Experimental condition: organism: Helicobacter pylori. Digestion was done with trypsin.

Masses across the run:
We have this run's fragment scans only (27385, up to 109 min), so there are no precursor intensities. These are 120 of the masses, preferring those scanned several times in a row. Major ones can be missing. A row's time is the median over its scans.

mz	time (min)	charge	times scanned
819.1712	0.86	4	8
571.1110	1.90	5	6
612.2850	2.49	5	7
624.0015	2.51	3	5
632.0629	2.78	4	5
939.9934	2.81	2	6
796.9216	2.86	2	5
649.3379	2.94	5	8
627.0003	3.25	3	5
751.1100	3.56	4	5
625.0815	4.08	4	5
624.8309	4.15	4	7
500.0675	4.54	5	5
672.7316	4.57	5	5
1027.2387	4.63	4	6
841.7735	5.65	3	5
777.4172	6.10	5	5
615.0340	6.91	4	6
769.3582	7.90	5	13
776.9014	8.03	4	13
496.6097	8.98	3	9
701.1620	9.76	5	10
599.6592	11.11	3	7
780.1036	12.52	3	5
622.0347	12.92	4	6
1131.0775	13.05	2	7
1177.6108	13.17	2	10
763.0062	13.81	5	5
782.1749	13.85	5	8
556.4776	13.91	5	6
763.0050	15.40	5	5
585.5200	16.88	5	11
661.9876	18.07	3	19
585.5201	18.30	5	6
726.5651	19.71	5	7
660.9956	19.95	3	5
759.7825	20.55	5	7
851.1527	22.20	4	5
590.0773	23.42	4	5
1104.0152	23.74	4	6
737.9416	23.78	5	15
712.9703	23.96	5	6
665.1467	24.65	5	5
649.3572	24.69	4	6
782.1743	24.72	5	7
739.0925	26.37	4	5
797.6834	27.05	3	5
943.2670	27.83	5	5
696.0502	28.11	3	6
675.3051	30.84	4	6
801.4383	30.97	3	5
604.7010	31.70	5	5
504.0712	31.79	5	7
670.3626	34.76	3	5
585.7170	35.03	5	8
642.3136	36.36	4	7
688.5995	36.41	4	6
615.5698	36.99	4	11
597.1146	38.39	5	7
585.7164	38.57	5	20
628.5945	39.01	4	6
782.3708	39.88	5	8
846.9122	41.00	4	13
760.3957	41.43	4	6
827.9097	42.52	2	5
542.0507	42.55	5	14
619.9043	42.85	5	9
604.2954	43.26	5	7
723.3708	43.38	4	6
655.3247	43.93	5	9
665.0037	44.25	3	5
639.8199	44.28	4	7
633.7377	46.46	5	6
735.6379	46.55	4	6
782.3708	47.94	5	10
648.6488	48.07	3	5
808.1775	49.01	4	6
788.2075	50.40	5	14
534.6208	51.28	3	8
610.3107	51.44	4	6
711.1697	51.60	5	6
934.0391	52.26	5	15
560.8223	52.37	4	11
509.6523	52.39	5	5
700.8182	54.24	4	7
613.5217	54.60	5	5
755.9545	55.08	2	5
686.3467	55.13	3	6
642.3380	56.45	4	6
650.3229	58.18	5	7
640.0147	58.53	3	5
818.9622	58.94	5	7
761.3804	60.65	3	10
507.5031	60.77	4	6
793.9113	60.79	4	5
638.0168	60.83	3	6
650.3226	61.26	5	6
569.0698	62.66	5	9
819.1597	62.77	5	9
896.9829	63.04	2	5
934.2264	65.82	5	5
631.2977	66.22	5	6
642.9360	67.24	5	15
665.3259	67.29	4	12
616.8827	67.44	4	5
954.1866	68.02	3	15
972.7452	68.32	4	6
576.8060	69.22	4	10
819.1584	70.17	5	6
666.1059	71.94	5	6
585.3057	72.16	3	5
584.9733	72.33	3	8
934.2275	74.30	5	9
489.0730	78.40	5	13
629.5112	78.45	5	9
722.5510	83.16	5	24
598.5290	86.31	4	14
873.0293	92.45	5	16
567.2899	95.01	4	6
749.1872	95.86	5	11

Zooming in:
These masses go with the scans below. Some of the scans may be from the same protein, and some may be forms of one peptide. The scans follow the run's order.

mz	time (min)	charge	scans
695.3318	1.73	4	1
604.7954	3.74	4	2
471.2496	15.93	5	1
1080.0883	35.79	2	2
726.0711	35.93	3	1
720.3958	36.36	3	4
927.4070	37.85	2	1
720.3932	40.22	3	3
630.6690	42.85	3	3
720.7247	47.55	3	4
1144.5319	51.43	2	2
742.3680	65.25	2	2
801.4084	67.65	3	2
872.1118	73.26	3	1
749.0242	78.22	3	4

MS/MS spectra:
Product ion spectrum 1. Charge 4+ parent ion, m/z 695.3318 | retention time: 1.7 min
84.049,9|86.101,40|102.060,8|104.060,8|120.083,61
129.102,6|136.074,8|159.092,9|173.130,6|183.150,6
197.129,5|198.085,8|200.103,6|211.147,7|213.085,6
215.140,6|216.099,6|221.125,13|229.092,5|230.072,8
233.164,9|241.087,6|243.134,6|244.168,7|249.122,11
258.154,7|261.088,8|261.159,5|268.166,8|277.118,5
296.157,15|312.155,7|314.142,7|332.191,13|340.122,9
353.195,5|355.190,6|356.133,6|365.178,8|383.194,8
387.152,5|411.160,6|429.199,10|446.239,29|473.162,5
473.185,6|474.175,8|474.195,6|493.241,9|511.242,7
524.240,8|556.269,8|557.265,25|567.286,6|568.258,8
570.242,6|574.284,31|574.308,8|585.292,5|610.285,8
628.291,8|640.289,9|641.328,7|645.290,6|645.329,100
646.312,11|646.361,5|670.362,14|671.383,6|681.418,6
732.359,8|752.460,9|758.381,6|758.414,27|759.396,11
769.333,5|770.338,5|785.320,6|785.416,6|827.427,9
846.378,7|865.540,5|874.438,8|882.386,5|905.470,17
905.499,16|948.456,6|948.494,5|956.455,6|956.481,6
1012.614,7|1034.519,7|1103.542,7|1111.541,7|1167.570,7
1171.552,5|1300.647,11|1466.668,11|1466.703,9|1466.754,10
Interpreted peaks:
645.329	y6
120.083	imm. F
574.284	y5
446.239	y4
758.414	y7
557.265	y5-NH3
905.470	y8
296.157	b3
332.191	y3
429.199	y4-NH3
493.241	b5-H2O
640.289	b6
1466.703	b13
268.166	a3
628.291	y6-NH3
383.194	b4
365.178	b4-H2O
1034.519	y9
511.242	b5
314.142	int AQN
129.102	y1-H2O
769.333	b7
Leading candidate: [-17.0265]-QALSQEEIQNKVDFMEFLAQNNAK
Est. probability: 0.99

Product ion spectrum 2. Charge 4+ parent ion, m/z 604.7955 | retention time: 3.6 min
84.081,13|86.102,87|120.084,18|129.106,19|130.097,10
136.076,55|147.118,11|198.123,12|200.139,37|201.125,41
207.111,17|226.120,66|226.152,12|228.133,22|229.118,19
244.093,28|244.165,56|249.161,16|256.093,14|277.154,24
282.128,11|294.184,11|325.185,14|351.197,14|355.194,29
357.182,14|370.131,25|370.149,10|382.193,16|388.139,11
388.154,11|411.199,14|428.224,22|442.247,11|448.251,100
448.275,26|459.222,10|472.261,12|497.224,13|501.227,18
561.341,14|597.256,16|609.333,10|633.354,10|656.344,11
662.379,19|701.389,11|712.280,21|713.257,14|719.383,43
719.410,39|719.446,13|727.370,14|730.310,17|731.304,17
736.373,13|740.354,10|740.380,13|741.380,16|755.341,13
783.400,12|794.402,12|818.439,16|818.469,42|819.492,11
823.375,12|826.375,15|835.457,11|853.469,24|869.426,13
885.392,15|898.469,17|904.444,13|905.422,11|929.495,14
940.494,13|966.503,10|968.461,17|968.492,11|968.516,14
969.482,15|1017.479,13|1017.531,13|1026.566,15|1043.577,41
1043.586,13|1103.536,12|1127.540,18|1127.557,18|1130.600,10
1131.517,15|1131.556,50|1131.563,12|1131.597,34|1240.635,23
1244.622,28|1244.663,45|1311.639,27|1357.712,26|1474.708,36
Interpreted peaks:
244.165	y2
136.076	imm. Y
1474.708	y12
355.194	y3-H2O
1311.639	y11
370.131	b3-H2O
1240.635	y10
712.280	b6-H2O
1127.540	y9
501.227	b4
898.469	y7
730.310	b6
597.256	b5-H2O
256.093	b2-H2O
713.257	b6-NH3
84.081	imm. K-NH3
794.402	y13²⁺
226.152	y2-H2O
388.154	b3
656.344	y11²⁺
633.354	y5
Leading candidate: [+57.0215]-DTNLNDVLYAIDNQHFIEPK
Est. probability: 0.65
Other possibilities: D[+57.0215]TNLNDVLYAIDNQHFIEPK (prob. 0.05); none of these (prob. 0.30)
Same sequence; the site is what is uncertain.

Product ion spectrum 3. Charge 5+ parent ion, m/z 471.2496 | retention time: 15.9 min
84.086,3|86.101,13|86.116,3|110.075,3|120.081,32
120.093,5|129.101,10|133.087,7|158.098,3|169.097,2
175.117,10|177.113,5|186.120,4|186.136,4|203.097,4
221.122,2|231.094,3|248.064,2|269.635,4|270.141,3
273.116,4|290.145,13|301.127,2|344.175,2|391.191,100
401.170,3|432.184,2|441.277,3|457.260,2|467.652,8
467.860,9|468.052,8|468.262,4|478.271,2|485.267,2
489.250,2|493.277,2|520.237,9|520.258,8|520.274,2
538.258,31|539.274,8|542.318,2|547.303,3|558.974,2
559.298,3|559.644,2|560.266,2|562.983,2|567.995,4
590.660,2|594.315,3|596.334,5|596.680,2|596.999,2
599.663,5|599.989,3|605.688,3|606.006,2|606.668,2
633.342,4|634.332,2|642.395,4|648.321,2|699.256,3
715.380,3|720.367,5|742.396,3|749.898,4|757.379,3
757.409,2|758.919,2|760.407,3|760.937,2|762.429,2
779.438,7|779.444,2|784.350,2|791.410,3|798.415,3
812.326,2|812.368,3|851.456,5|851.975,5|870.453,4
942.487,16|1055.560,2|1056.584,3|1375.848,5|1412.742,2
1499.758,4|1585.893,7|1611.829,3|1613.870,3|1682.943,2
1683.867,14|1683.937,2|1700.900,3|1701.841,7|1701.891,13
Interpreted peaks:
391.191	y3
120.081	imm. F
538.258	y4
942.487	b8
1683.867	b15-H2O
290.145	y2
1701.891	b15
175.117	y1
467.652	prec-H2O⁵⁺
520.258	y4-H2O
779.438	b7
720.367	y6-H2O
851.456	b15²⁺
633.342	y5-H2O
273.116	y2-NH3
269.635	y4²⁺
186.120	b2
270.141	b3-NH3
791.410	y7-H2O
301.127	int HY
457.260	int TELI
1412.742	b12-H2O
489.250	int IKSC[+57.0215]
493.277	int ELIH
169.097	b2-NH3
Leading candidate: GKTELIHYIKSC[+57.0215]LASLFTDR
Est. probability: 0.90

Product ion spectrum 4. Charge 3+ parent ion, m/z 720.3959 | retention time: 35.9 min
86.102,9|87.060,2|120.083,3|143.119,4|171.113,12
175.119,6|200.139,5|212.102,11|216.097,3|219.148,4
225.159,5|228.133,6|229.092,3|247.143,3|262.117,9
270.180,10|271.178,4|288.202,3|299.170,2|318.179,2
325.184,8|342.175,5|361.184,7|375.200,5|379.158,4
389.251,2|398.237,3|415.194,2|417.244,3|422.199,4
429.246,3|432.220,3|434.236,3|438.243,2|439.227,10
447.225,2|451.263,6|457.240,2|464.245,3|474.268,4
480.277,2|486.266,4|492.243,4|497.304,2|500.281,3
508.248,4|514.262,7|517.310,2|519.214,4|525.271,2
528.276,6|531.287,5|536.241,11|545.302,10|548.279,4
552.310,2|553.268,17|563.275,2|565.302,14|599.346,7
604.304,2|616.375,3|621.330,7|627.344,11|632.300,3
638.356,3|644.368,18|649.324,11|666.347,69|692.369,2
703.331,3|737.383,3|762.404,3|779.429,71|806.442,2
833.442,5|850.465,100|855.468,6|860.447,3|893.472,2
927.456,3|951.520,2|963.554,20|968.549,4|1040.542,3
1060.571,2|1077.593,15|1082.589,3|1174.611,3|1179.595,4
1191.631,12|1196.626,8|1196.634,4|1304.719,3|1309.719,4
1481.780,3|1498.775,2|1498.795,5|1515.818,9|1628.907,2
Interpreted peaks:
850.465	y7
779.429	y6
666.347	y5
963.554	y8
644.368	b6
553.268	int PNLNN
1077.593	y9
565.302	y4
171.113	b2
1191.631	y10
627.344	b6-NH3
649.324	y5-NH3
212.102	int PN
270.180	b3
439.227	int NLPN
262.117	int FN
1515.818	y13
325.184	int NLP
514.262	b5-NH3
361.184	int VFN
175.119	y1
855.468	b8
451.263	y3
228.133	int NL
833.442	y7-NH3
1498.795	y13-NH3
200.139	int NL-CO
375.200	int FNL
531.287	b5
342.175	int NLN
968.549	b9
379.158	int TNY
474.268	int VFNL
271.178	y2-NH3
492.243	int ITNY
143.119	a2
1179.595	b11-NH3
1196.634	b11
1309.719	b12
548.279	y4-NH3
219.148	int VF-CO
432.220	int AVFN
288.202	y2
229.092	int NN
1304.719	y11
762.404	y6-NH3
616.375	a6
216.097	int TN
247.143	int VF
434.236	y3-NH3
417.244	b4
1082.589	b10
1174.611	y10-NH3
120.083	imm. F
1060.571	y9-NH3
389.251	a4
806.442	y14-NH3²⁺
951.520	b9-NH3
318.179	int AVF
1628.907	y14
299.170	int NLA
Leading candidate: VAVFNLPNLNNLAITNYIR
Est. probability: 0.50
Other possibilities: VAVFNLPNLNNLAITNYLR (prob. 0.50)
I/L variants: identical fragment masses.

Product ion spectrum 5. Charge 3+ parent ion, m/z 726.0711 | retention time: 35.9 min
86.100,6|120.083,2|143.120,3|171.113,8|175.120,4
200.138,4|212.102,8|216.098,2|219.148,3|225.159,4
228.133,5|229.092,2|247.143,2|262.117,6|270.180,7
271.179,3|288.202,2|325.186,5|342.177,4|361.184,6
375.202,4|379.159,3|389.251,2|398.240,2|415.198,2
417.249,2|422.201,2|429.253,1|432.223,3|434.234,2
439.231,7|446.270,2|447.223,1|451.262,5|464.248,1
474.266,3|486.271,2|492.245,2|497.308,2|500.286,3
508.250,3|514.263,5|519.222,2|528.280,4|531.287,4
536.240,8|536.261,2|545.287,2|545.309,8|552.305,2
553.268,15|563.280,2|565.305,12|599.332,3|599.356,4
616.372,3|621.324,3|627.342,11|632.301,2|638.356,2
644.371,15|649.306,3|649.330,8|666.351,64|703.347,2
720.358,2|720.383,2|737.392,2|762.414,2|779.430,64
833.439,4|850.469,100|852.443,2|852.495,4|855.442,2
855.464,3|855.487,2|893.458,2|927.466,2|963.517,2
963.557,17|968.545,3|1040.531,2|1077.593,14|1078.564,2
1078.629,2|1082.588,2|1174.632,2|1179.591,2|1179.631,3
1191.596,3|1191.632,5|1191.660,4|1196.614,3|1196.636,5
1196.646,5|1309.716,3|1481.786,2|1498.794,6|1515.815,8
Interpreted peaks:
850.469	y7
779.430	y6
666.351	y5
963.557	y8
553.268	int PNLNN
1077.593	y9
565.305	y4
171.113	b2
545.309	b5
649.330	y5-NH3
212.102	int PN
1515.815	y13
262.117	int FN
1498.794	y13-NH3
325.186	int NLP
451.262	y3
228.133	int NL
175.120	y1
833.439	y7-NH3
528.280	b5-NH3
375.202	int IFN
342.177	int NLN
1191.660	y10
200.138	int NL-CO
379.159	int TNY
271.179	y2-NH3
143.120	a2
229.092	int NN
852.443	b8-NH3
288.202	y2
492.245	int ITNY
762.414	y6-NH3
216.098	int TN
434.234	y3-NH3
1174.632	y10-NH3
120.083	imm. F
Leading candidate: VAIFNLPNLNNLAITNYIR at M+3
Est. probability: 0.50
Other possibilities: VAIFNLPNLNNLAITNYLR at M+3 (prob. 0.50)
I/L variants: identical fragment masses.

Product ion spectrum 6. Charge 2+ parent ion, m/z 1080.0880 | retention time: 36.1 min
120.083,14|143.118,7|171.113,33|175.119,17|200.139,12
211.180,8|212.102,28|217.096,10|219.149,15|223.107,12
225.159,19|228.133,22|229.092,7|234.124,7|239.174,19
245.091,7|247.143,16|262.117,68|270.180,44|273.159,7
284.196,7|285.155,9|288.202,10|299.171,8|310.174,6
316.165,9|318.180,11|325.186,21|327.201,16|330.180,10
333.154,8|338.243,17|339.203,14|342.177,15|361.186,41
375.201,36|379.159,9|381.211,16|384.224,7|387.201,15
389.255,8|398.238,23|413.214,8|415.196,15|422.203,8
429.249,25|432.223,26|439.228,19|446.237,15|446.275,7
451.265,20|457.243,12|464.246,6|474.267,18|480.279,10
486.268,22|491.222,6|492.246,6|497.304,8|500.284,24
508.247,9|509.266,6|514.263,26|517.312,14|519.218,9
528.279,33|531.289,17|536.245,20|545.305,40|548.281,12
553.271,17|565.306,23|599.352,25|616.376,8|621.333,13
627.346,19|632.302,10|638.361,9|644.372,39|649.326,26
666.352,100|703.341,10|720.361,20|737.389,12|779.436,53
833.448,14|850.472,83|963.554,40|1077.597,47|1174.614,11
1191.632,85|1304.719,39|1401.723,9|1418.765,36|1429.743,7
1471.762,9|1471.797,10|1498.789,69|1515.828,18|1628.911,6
Interpreted peaks:
666.352	y5
1191.632	y10
850.472	y7
1498.789	y13-NH3
262.117	int FN
779.436	y6
1077.597	y9
270.180	b3
361.186	int VFN
963.554	y8
644.372	b6
1304.719	y11
375.201	int FNL
1418.765	y12
171.113	b2
212.102	int PN
649.326	y5-NH3
514.263	b5-NH3
432.223	int AVFN
565.306	y4
228.133	int NL
325.186	int NLP
451.265	y3
627.346	b6-NH3
439.228	int NLPN
474.267	int VFNL
1515.828	y13
531.289	b5
175.119	y1
553.271	int PNLNN
247.143	int VF
219.149	int VF-CO
342.177	int NLN
120.083	imm. F
833.448	y7-NH3
200.139	int NL-CO
548.281	y4-NH3
318.180	int AVF
1174.614	y10-NH3
288.202	y2
379.159	int TNY
616.376	a6
299.171	int NLA
413.214	int NNLA
143.118	a2
234.124	int FN-CO
229.092	int NN
492.246	int ITNY
1628.911	y14
Leading candidate: VAVFNLPNLNNLAITNYIR
Est. probability: 0.50
Other possibilities: VAVFNLPNLNNLAITNYLR (prob. 0.50)
I/L variants: identical fragment masses.

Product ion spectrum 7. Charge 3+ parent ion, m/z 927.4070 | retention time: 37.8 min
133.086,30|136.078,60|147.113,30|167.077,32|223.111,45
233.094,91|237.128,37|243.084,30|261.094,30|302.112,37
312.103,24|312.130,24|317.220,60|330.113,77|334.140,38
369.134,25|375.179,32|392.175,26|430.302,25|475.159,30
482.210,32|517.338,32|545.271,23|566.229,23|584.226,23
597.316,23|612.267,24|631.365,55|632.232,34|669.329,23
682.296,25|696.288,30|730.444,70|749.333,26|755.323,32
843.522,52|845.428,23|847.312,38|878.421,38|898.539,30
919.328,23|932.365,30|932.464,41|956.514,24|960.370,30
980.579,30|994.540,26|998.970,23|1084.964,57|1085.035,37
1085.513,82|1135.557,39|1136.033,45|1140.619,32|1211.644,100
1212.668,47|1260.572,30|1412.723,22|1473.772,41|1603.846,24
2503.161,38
Interpreted peaks:
1211.644	y11
233.094	a2
330.113	b3-H2O
730.444	y7
317.220	y3
136.078	imm. Y
843.522	y8
1473.772	y13
2503.161	y22-NH3
517.338	y5
1140.619	y10
960.370	b16-H2O²⁺
243.084	b2-H2O
1260.572	y22²⁺
147.113	y1
261.094	b2
980.579	y9
430.302	y4
369.134	int AC[+57.0215]H
597.316	y11-H2O²⁺
845.428	y15²⁺
998.970	y17²⁺
Leading candidate: EMSYTN[+0.9840]GC[+57.0215]FSEYVAC[+57.0215]HIVNSLGLK
Est. probability: 0.90

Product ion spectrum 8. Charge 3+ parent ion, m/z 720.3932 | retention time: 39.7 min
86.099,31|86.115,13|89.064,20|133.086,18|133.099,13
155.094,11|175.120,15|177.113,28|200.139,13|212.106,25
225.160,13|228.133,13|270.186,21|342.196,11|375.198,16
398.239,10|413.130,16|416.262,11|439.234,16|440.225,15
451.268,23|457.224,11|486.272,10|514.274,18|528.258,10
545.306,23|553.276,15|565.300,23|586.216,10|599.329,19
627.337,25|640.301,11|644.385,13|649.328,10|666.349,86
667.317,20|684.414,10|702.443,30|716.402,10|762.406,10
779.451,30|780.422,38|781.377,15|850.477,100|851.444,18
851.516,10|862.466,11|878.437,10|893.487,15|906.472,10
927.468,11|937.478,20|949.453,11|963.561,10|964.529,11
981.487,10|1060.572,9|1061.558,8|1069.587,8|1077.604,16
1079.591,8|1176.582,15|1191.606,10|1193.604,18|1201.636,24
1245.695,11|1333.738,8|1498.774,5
Interpreted peaks:
850.477	y7
666.349	y5
86.099	imm. L/I
779.451	y6
451.268	y3
565.300	y4
270.186	b3
514.274	b5-NH3
1077.604	y9
175.120	y1
553.276	int PNLNN
644.385	b6
649.328	y5-NH3
762.406	y6-NH3
963.561	y8
1060.572	y9-NH3
1498.774	y13-NH3
Leading candidate: VAVFNLPNLNNLAITNYIR
Est. probability: 0.50
Other possibilities: VAVFNLPNLNNLAITNYLR (prob. 0.50)
I/L variants: identical fragment masses.

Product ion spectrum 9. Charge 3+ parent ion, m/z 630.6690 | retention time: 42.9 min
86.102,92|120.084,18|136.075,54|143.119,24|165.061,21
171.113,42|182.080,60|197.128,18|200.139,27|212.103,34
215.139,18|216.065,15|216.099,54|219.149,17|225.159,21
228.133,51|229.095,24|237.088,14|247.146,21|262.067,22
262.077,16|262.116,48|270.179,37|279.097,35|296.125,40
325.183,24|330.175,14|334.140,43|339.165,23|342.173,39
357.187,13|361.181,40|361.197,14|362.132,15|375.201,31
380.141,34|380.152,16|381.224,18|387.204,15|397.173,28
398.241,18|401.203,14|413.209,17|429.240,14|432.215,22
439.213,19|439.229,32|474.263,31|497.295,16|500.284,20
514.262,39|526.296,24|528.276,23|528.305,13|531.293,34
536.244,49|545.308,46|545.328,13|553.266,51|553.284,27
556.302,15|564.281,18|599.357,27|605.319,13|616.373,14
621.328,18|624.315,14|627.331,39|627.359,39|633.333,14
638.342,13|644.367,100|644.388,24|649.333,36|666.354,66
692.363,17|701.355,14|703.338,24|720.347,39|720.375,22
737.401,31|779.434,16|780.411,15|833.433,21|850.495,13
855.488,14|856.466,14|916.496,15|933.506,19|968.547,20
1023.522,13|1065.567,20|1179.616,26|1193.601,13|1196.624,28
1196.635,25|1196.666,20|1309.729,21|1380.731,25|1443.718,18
Interpreted peaks:
644.367	b6
666.354	int PNLNNL
182.080	y1
136.075	imm. Y
171.113	b2
296.125	y2
627.359	b6-NH3
514.262	b5-NH3
270.179	b3
279.097	y2-NH3
380.141	y3-NH3
531.293	b5
439.229	int NLPN
375.201	int FNL
397.173	y3
1179.616	b11-NH3
1196.635	b11
143.119	a2
1309.729	b12
968.547	b9
1065.567	b10-NH3
855.488	b8
Leading candidate: VAVFNLPNLNNLAITNY
Est. probability: 0.99

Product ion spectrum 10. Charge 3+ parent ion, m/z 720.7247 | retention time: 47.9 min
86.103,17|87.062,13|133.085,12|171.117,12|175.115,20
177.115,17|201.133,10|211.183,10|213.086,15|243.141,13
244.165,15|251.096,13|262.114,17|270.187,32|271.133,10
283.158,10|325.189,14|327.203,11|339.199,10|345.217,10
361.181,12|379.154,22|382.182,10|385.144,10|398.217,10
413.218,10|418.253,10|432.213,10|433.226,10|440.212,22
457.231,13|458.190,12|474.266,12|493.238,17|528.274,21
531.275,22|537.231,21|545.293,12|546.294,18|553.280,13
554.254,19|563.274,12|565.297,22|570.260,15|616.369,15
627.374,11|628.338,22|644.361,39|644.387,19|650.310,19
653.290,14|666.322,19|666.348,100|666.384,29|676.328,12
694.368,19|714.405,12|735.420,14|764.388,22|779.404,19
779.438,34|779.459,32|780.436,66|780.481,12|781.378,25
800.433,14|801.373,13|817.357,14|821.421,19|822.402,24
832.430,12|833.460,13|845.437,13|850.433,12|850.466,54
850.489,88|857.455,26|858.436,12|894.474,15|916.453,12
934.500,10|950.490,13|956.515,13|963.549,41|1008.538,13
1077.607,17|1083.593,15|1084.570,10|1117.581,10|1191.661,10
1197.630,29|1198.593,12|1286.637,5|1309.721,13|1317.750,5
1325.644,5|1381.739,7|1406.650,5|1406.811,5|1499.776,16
Interpreted peaks:
666.348	y5
850.489	y7
963.549	y8
644.361	y11-NH3²⁺
779.438	y6
1197.630	b11
440.212	int NLPD
554.254	int PDLNN
644.387	b6
1077.607	y9
1499.776	y13-NH3
1083.593	b10
325.189	int NLP
833.460	y7-NH3
283.158	y4²⁺
1191.661	y10
413.218	int NNLA
1381.739	b13
Leading candidate: VAVFNLPDLNNLAITNYIR
Est. probability: 0.65
Other possibilities: VAVFDLPNLNNLAITNYIR (prob. 0.20); none of these (prob. 0.15)
Different peptides fit this precursor.

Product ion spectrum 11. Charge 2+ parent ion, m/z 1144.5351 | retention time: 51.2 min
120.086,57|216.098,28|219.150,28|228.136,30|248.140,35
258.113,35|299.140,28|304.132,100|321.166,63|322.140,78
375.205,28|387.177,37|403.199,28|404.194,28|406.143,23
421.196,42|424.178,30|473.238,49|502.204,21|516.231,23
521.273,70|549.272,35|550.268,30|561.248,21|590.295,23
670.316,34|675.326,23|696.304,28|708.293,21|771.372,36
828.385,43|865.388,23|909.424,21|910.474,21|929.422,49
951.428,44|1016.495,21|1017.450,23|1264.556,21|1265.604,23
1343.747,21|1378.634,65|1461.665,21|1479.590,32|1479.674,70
Interpreted peaks:
304.132	b3-H2O
322.140	b3
521.273	y4
1479.674	y13
1378.634	y12
929.422	y8
828.385	y7
771.372	y6
549.272	b5
375.205	int FVQ
403.199	b4-H2O
910.474	b8
1461.665	y13-H2O
Leading candidate: SSFVQFLTNTFSTGSYNLM[+15.9949]K
Est. probability: 0.90

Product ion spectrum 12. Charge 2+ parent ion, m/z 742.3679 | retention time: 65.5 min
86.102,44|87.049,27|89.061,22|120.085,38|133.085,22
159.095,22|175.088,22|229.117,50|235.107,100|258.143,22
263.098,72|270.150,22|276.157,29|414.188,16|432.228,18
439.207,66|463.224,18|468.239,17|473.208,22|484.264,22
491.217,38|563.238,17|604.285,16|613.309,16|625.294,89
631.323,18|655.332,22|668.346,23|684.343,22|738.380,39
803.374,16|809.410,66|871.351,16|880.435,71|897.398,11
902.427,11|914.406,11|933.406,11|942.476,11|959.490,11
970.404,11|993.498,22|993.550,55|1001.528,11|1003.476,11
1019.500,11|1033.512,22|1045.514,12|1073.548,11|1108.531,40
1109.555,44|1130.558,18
Interpreted peaks:
235.107	a2
625.294	y4
263.098	b2
809.410	y6
993.550	y8
738.380	y5
491.217	b4
276.157	y2
258.143	y2-H2O
473.208	b4-H2O
Leading candidate: DFIDLAALWYEK
Est. probability: 0.99

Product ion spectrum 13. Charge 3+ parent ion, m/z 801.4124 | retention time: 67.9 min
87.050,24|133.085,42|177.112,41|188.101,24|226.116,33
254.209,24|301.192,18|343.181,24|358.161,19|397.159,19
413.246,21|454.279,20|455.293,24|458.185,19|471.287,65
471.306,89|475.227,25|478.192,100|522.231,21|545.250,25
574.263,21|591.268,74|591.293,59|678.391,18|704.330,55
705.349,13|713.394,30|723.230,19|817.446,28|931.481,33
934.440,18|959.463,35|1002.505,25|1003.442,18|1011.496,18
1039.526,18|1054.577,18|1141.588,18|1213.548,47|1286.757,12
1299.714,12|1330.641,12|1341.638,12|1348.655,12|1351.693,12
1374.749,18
Interpreted peaks:
478.192	b4
591.268	b5
471.287	y4
931.481	b8
817.446	b7
1002.505	b9
188.101	a2
1054.577	y9
1141.588	y10
1299.714	y12
1330.641	b13-H2O
1348.655	b13
Leading candidate: [+57.0215]-SAFDLIINATSASLNNELPLNK
Est. probability: 0.35
Other possibilities: none of these (prob. 0.65)

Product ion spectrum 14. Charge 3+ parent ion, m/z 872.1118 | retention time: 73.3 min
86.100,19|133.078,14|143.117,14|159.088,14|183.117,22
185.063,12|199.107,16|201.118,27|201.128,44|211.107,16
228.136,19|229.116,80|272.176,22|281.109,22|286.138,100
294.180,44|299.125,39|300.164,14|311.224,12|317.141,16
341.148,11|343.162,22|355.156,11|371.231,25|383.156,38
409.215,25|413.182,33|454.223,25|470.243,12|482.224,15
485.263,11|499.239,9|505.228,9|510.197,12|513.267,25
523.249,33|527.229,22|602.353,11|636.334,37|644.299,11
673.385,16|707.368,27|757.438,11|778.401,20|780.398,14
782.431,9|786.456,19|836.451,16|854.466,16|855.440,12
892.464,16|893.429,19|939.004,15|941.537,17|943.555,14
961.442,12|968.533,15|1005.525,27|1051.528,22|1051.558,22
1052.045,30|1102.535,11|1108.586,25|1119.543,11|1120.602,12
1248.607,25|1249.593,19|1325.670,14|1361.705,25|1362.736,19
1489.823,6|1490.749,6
Interpreted peaks:
286.138	b3
229.116	b2
294.180	y2
636.334	y5
413.182	int PEW
523.249	y4
1005.525	y9
707.368	y6
409.215	y3
371.231	int KIE
513.267	b5
1108.586	y19²⁺
1248.607	y11
1361.705	y12
343.162	int LND
1051.558	y18²⁺
778.401	y7
836.451	y15-H2O²⁺
892.464	y8
211.107	b2-H2O
780.398	y14-NH3²⁺
1102.535	y10-NH3
1489.823	y13
Leading candidate: DLGINPEWISKIENLNAALNDFK
Est. probability: 0.99

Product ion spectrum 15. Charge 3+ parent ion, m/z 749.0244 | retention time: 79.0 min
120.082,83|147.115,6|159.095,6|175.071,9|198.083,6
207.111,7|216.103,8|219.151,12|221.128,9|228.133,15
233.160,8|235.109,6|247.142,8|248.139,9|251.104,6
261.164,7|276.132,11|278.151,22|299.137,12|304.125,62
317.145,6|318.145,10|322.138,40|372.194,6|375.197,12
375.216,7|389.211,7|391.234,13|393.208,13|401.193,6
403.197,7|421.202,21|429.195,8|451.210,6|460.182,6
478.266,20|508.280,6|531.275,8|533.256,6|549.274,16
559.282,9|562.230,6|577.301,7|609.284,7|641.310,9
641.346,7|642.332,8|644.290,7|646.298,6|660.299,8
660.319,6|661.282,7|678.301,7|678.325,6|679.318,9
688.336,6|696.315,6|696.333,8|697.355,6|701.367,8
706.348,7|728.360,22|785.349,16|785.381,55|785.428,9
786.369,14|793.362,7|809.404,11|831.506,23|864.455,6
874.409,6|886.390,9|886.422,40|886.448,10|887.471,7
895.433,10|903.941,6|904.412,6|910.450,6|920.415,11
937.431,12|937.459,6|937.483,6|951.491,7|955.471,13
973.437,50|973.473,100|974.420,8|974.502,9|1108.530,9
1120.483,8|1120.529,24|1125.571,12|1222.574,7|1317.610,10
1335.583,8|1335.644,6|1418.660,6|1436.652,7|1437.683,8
Interpreted peaks:
973.473	y9
120.082	imm. F
304.125	b3-H2O
785.381	y7
322.138	b3
886.422	y8
1120.529	y10
728.360	y6
278.151	y2
421.202	b4
478.266	y4
549.274	b5
228.133	int VQ
393.208	a4
955.471	y9-H2O
391.234	y3
1125.571	b10
809.404	b7
276.132	int QF
1317.610	y12-H2O
248.139	int QF-CO
679.318	b6-NH3
1108.530	b10-NH3
175.071	b2
696.333	b6
247.142	int FV
403.197	b4-H2O
1436.652	y13
910.450	b8
147.115	y1
678.325	b6-H2O
1418.660	y13-H2O
903.941	y16-H2O²⁺
317.145	int TNT
1335.644	y12
904.412	y16-NH3²⁺
Leading candidate: SSFVQFLTNTFSTGSYSLMK
Est. probability: 0.99

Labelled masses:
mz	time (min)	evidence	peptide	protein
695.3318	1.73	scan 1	[-17.0265]-QALSQEEIQNKVDFMEFLAQNNAK	a variant or close relative of cagA
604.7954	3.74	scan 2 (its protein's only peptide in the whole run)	[+57.0215]-DTNLNDVLYAIDNQHFIEPK (uncertain)	ctkA, if the peptide is right (rests on one peptide)
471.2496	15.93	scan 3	GKTELIHYIKSC[+57.0215]LASLFTDR	ppsA
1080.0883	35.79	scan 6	VAVFNLPNLNNLAITNYIR (I or L uncertain)	cagA
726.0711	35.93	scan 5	VAIFNLPNLNNLAITNYIR at M+3 (I or L uncertain)	a variant or close relative of cagA
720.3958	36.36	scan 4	VAVFNLPNLNNLAITNYIR (I or L uncertain)	cagA
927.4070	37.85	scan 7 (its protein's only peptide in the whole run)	EMSYTN[+0.9840]GC[+57.0215]FSEYVAC[+57.0215]HIVNSLGLK	ctkA (rests on one peptide)
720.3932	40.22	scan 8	VAVFNLPNLNNLAITNYIR (I or L uncertain)	cagA
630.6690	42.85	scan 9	VAVFNLPNLNNLAITNY	cagA
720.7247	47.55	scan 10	VAVFNLPDLNNLAITNYIR (uncertain)	cagA (or a close relative), if the peptide is right
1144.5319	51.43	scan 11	SSFVQFLTNTFSTGSYNLM[+15.9949]K	a variant or close relative of cagA
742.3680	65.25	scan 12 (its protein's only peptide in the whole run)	DFIDLAALWYEK	mqnA (rests on one peptide)
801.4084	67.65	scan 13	[+57.0215]-SAFDLIINATSASLNNELPLNK (only a guess)	shikimate dehydrogenase (NADP(+)) (A0AAE7P5V1), if the peptide is right
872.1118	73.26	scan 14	DLGINPEWISKIENLNAALNDFK	a variant or close relative of cagA
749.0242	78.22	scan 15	SSFVQFLTNTFSTGSYSLMK	a variant or close relative of cagA

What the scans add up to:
- Scans 1, 4, 5, 6, 8, 9, 11, 14 and 15: 7 peptides of Cag pathogenicity island protein (cagA, Q8KZI6) or of its close relatives. Scan 10 may belong here too.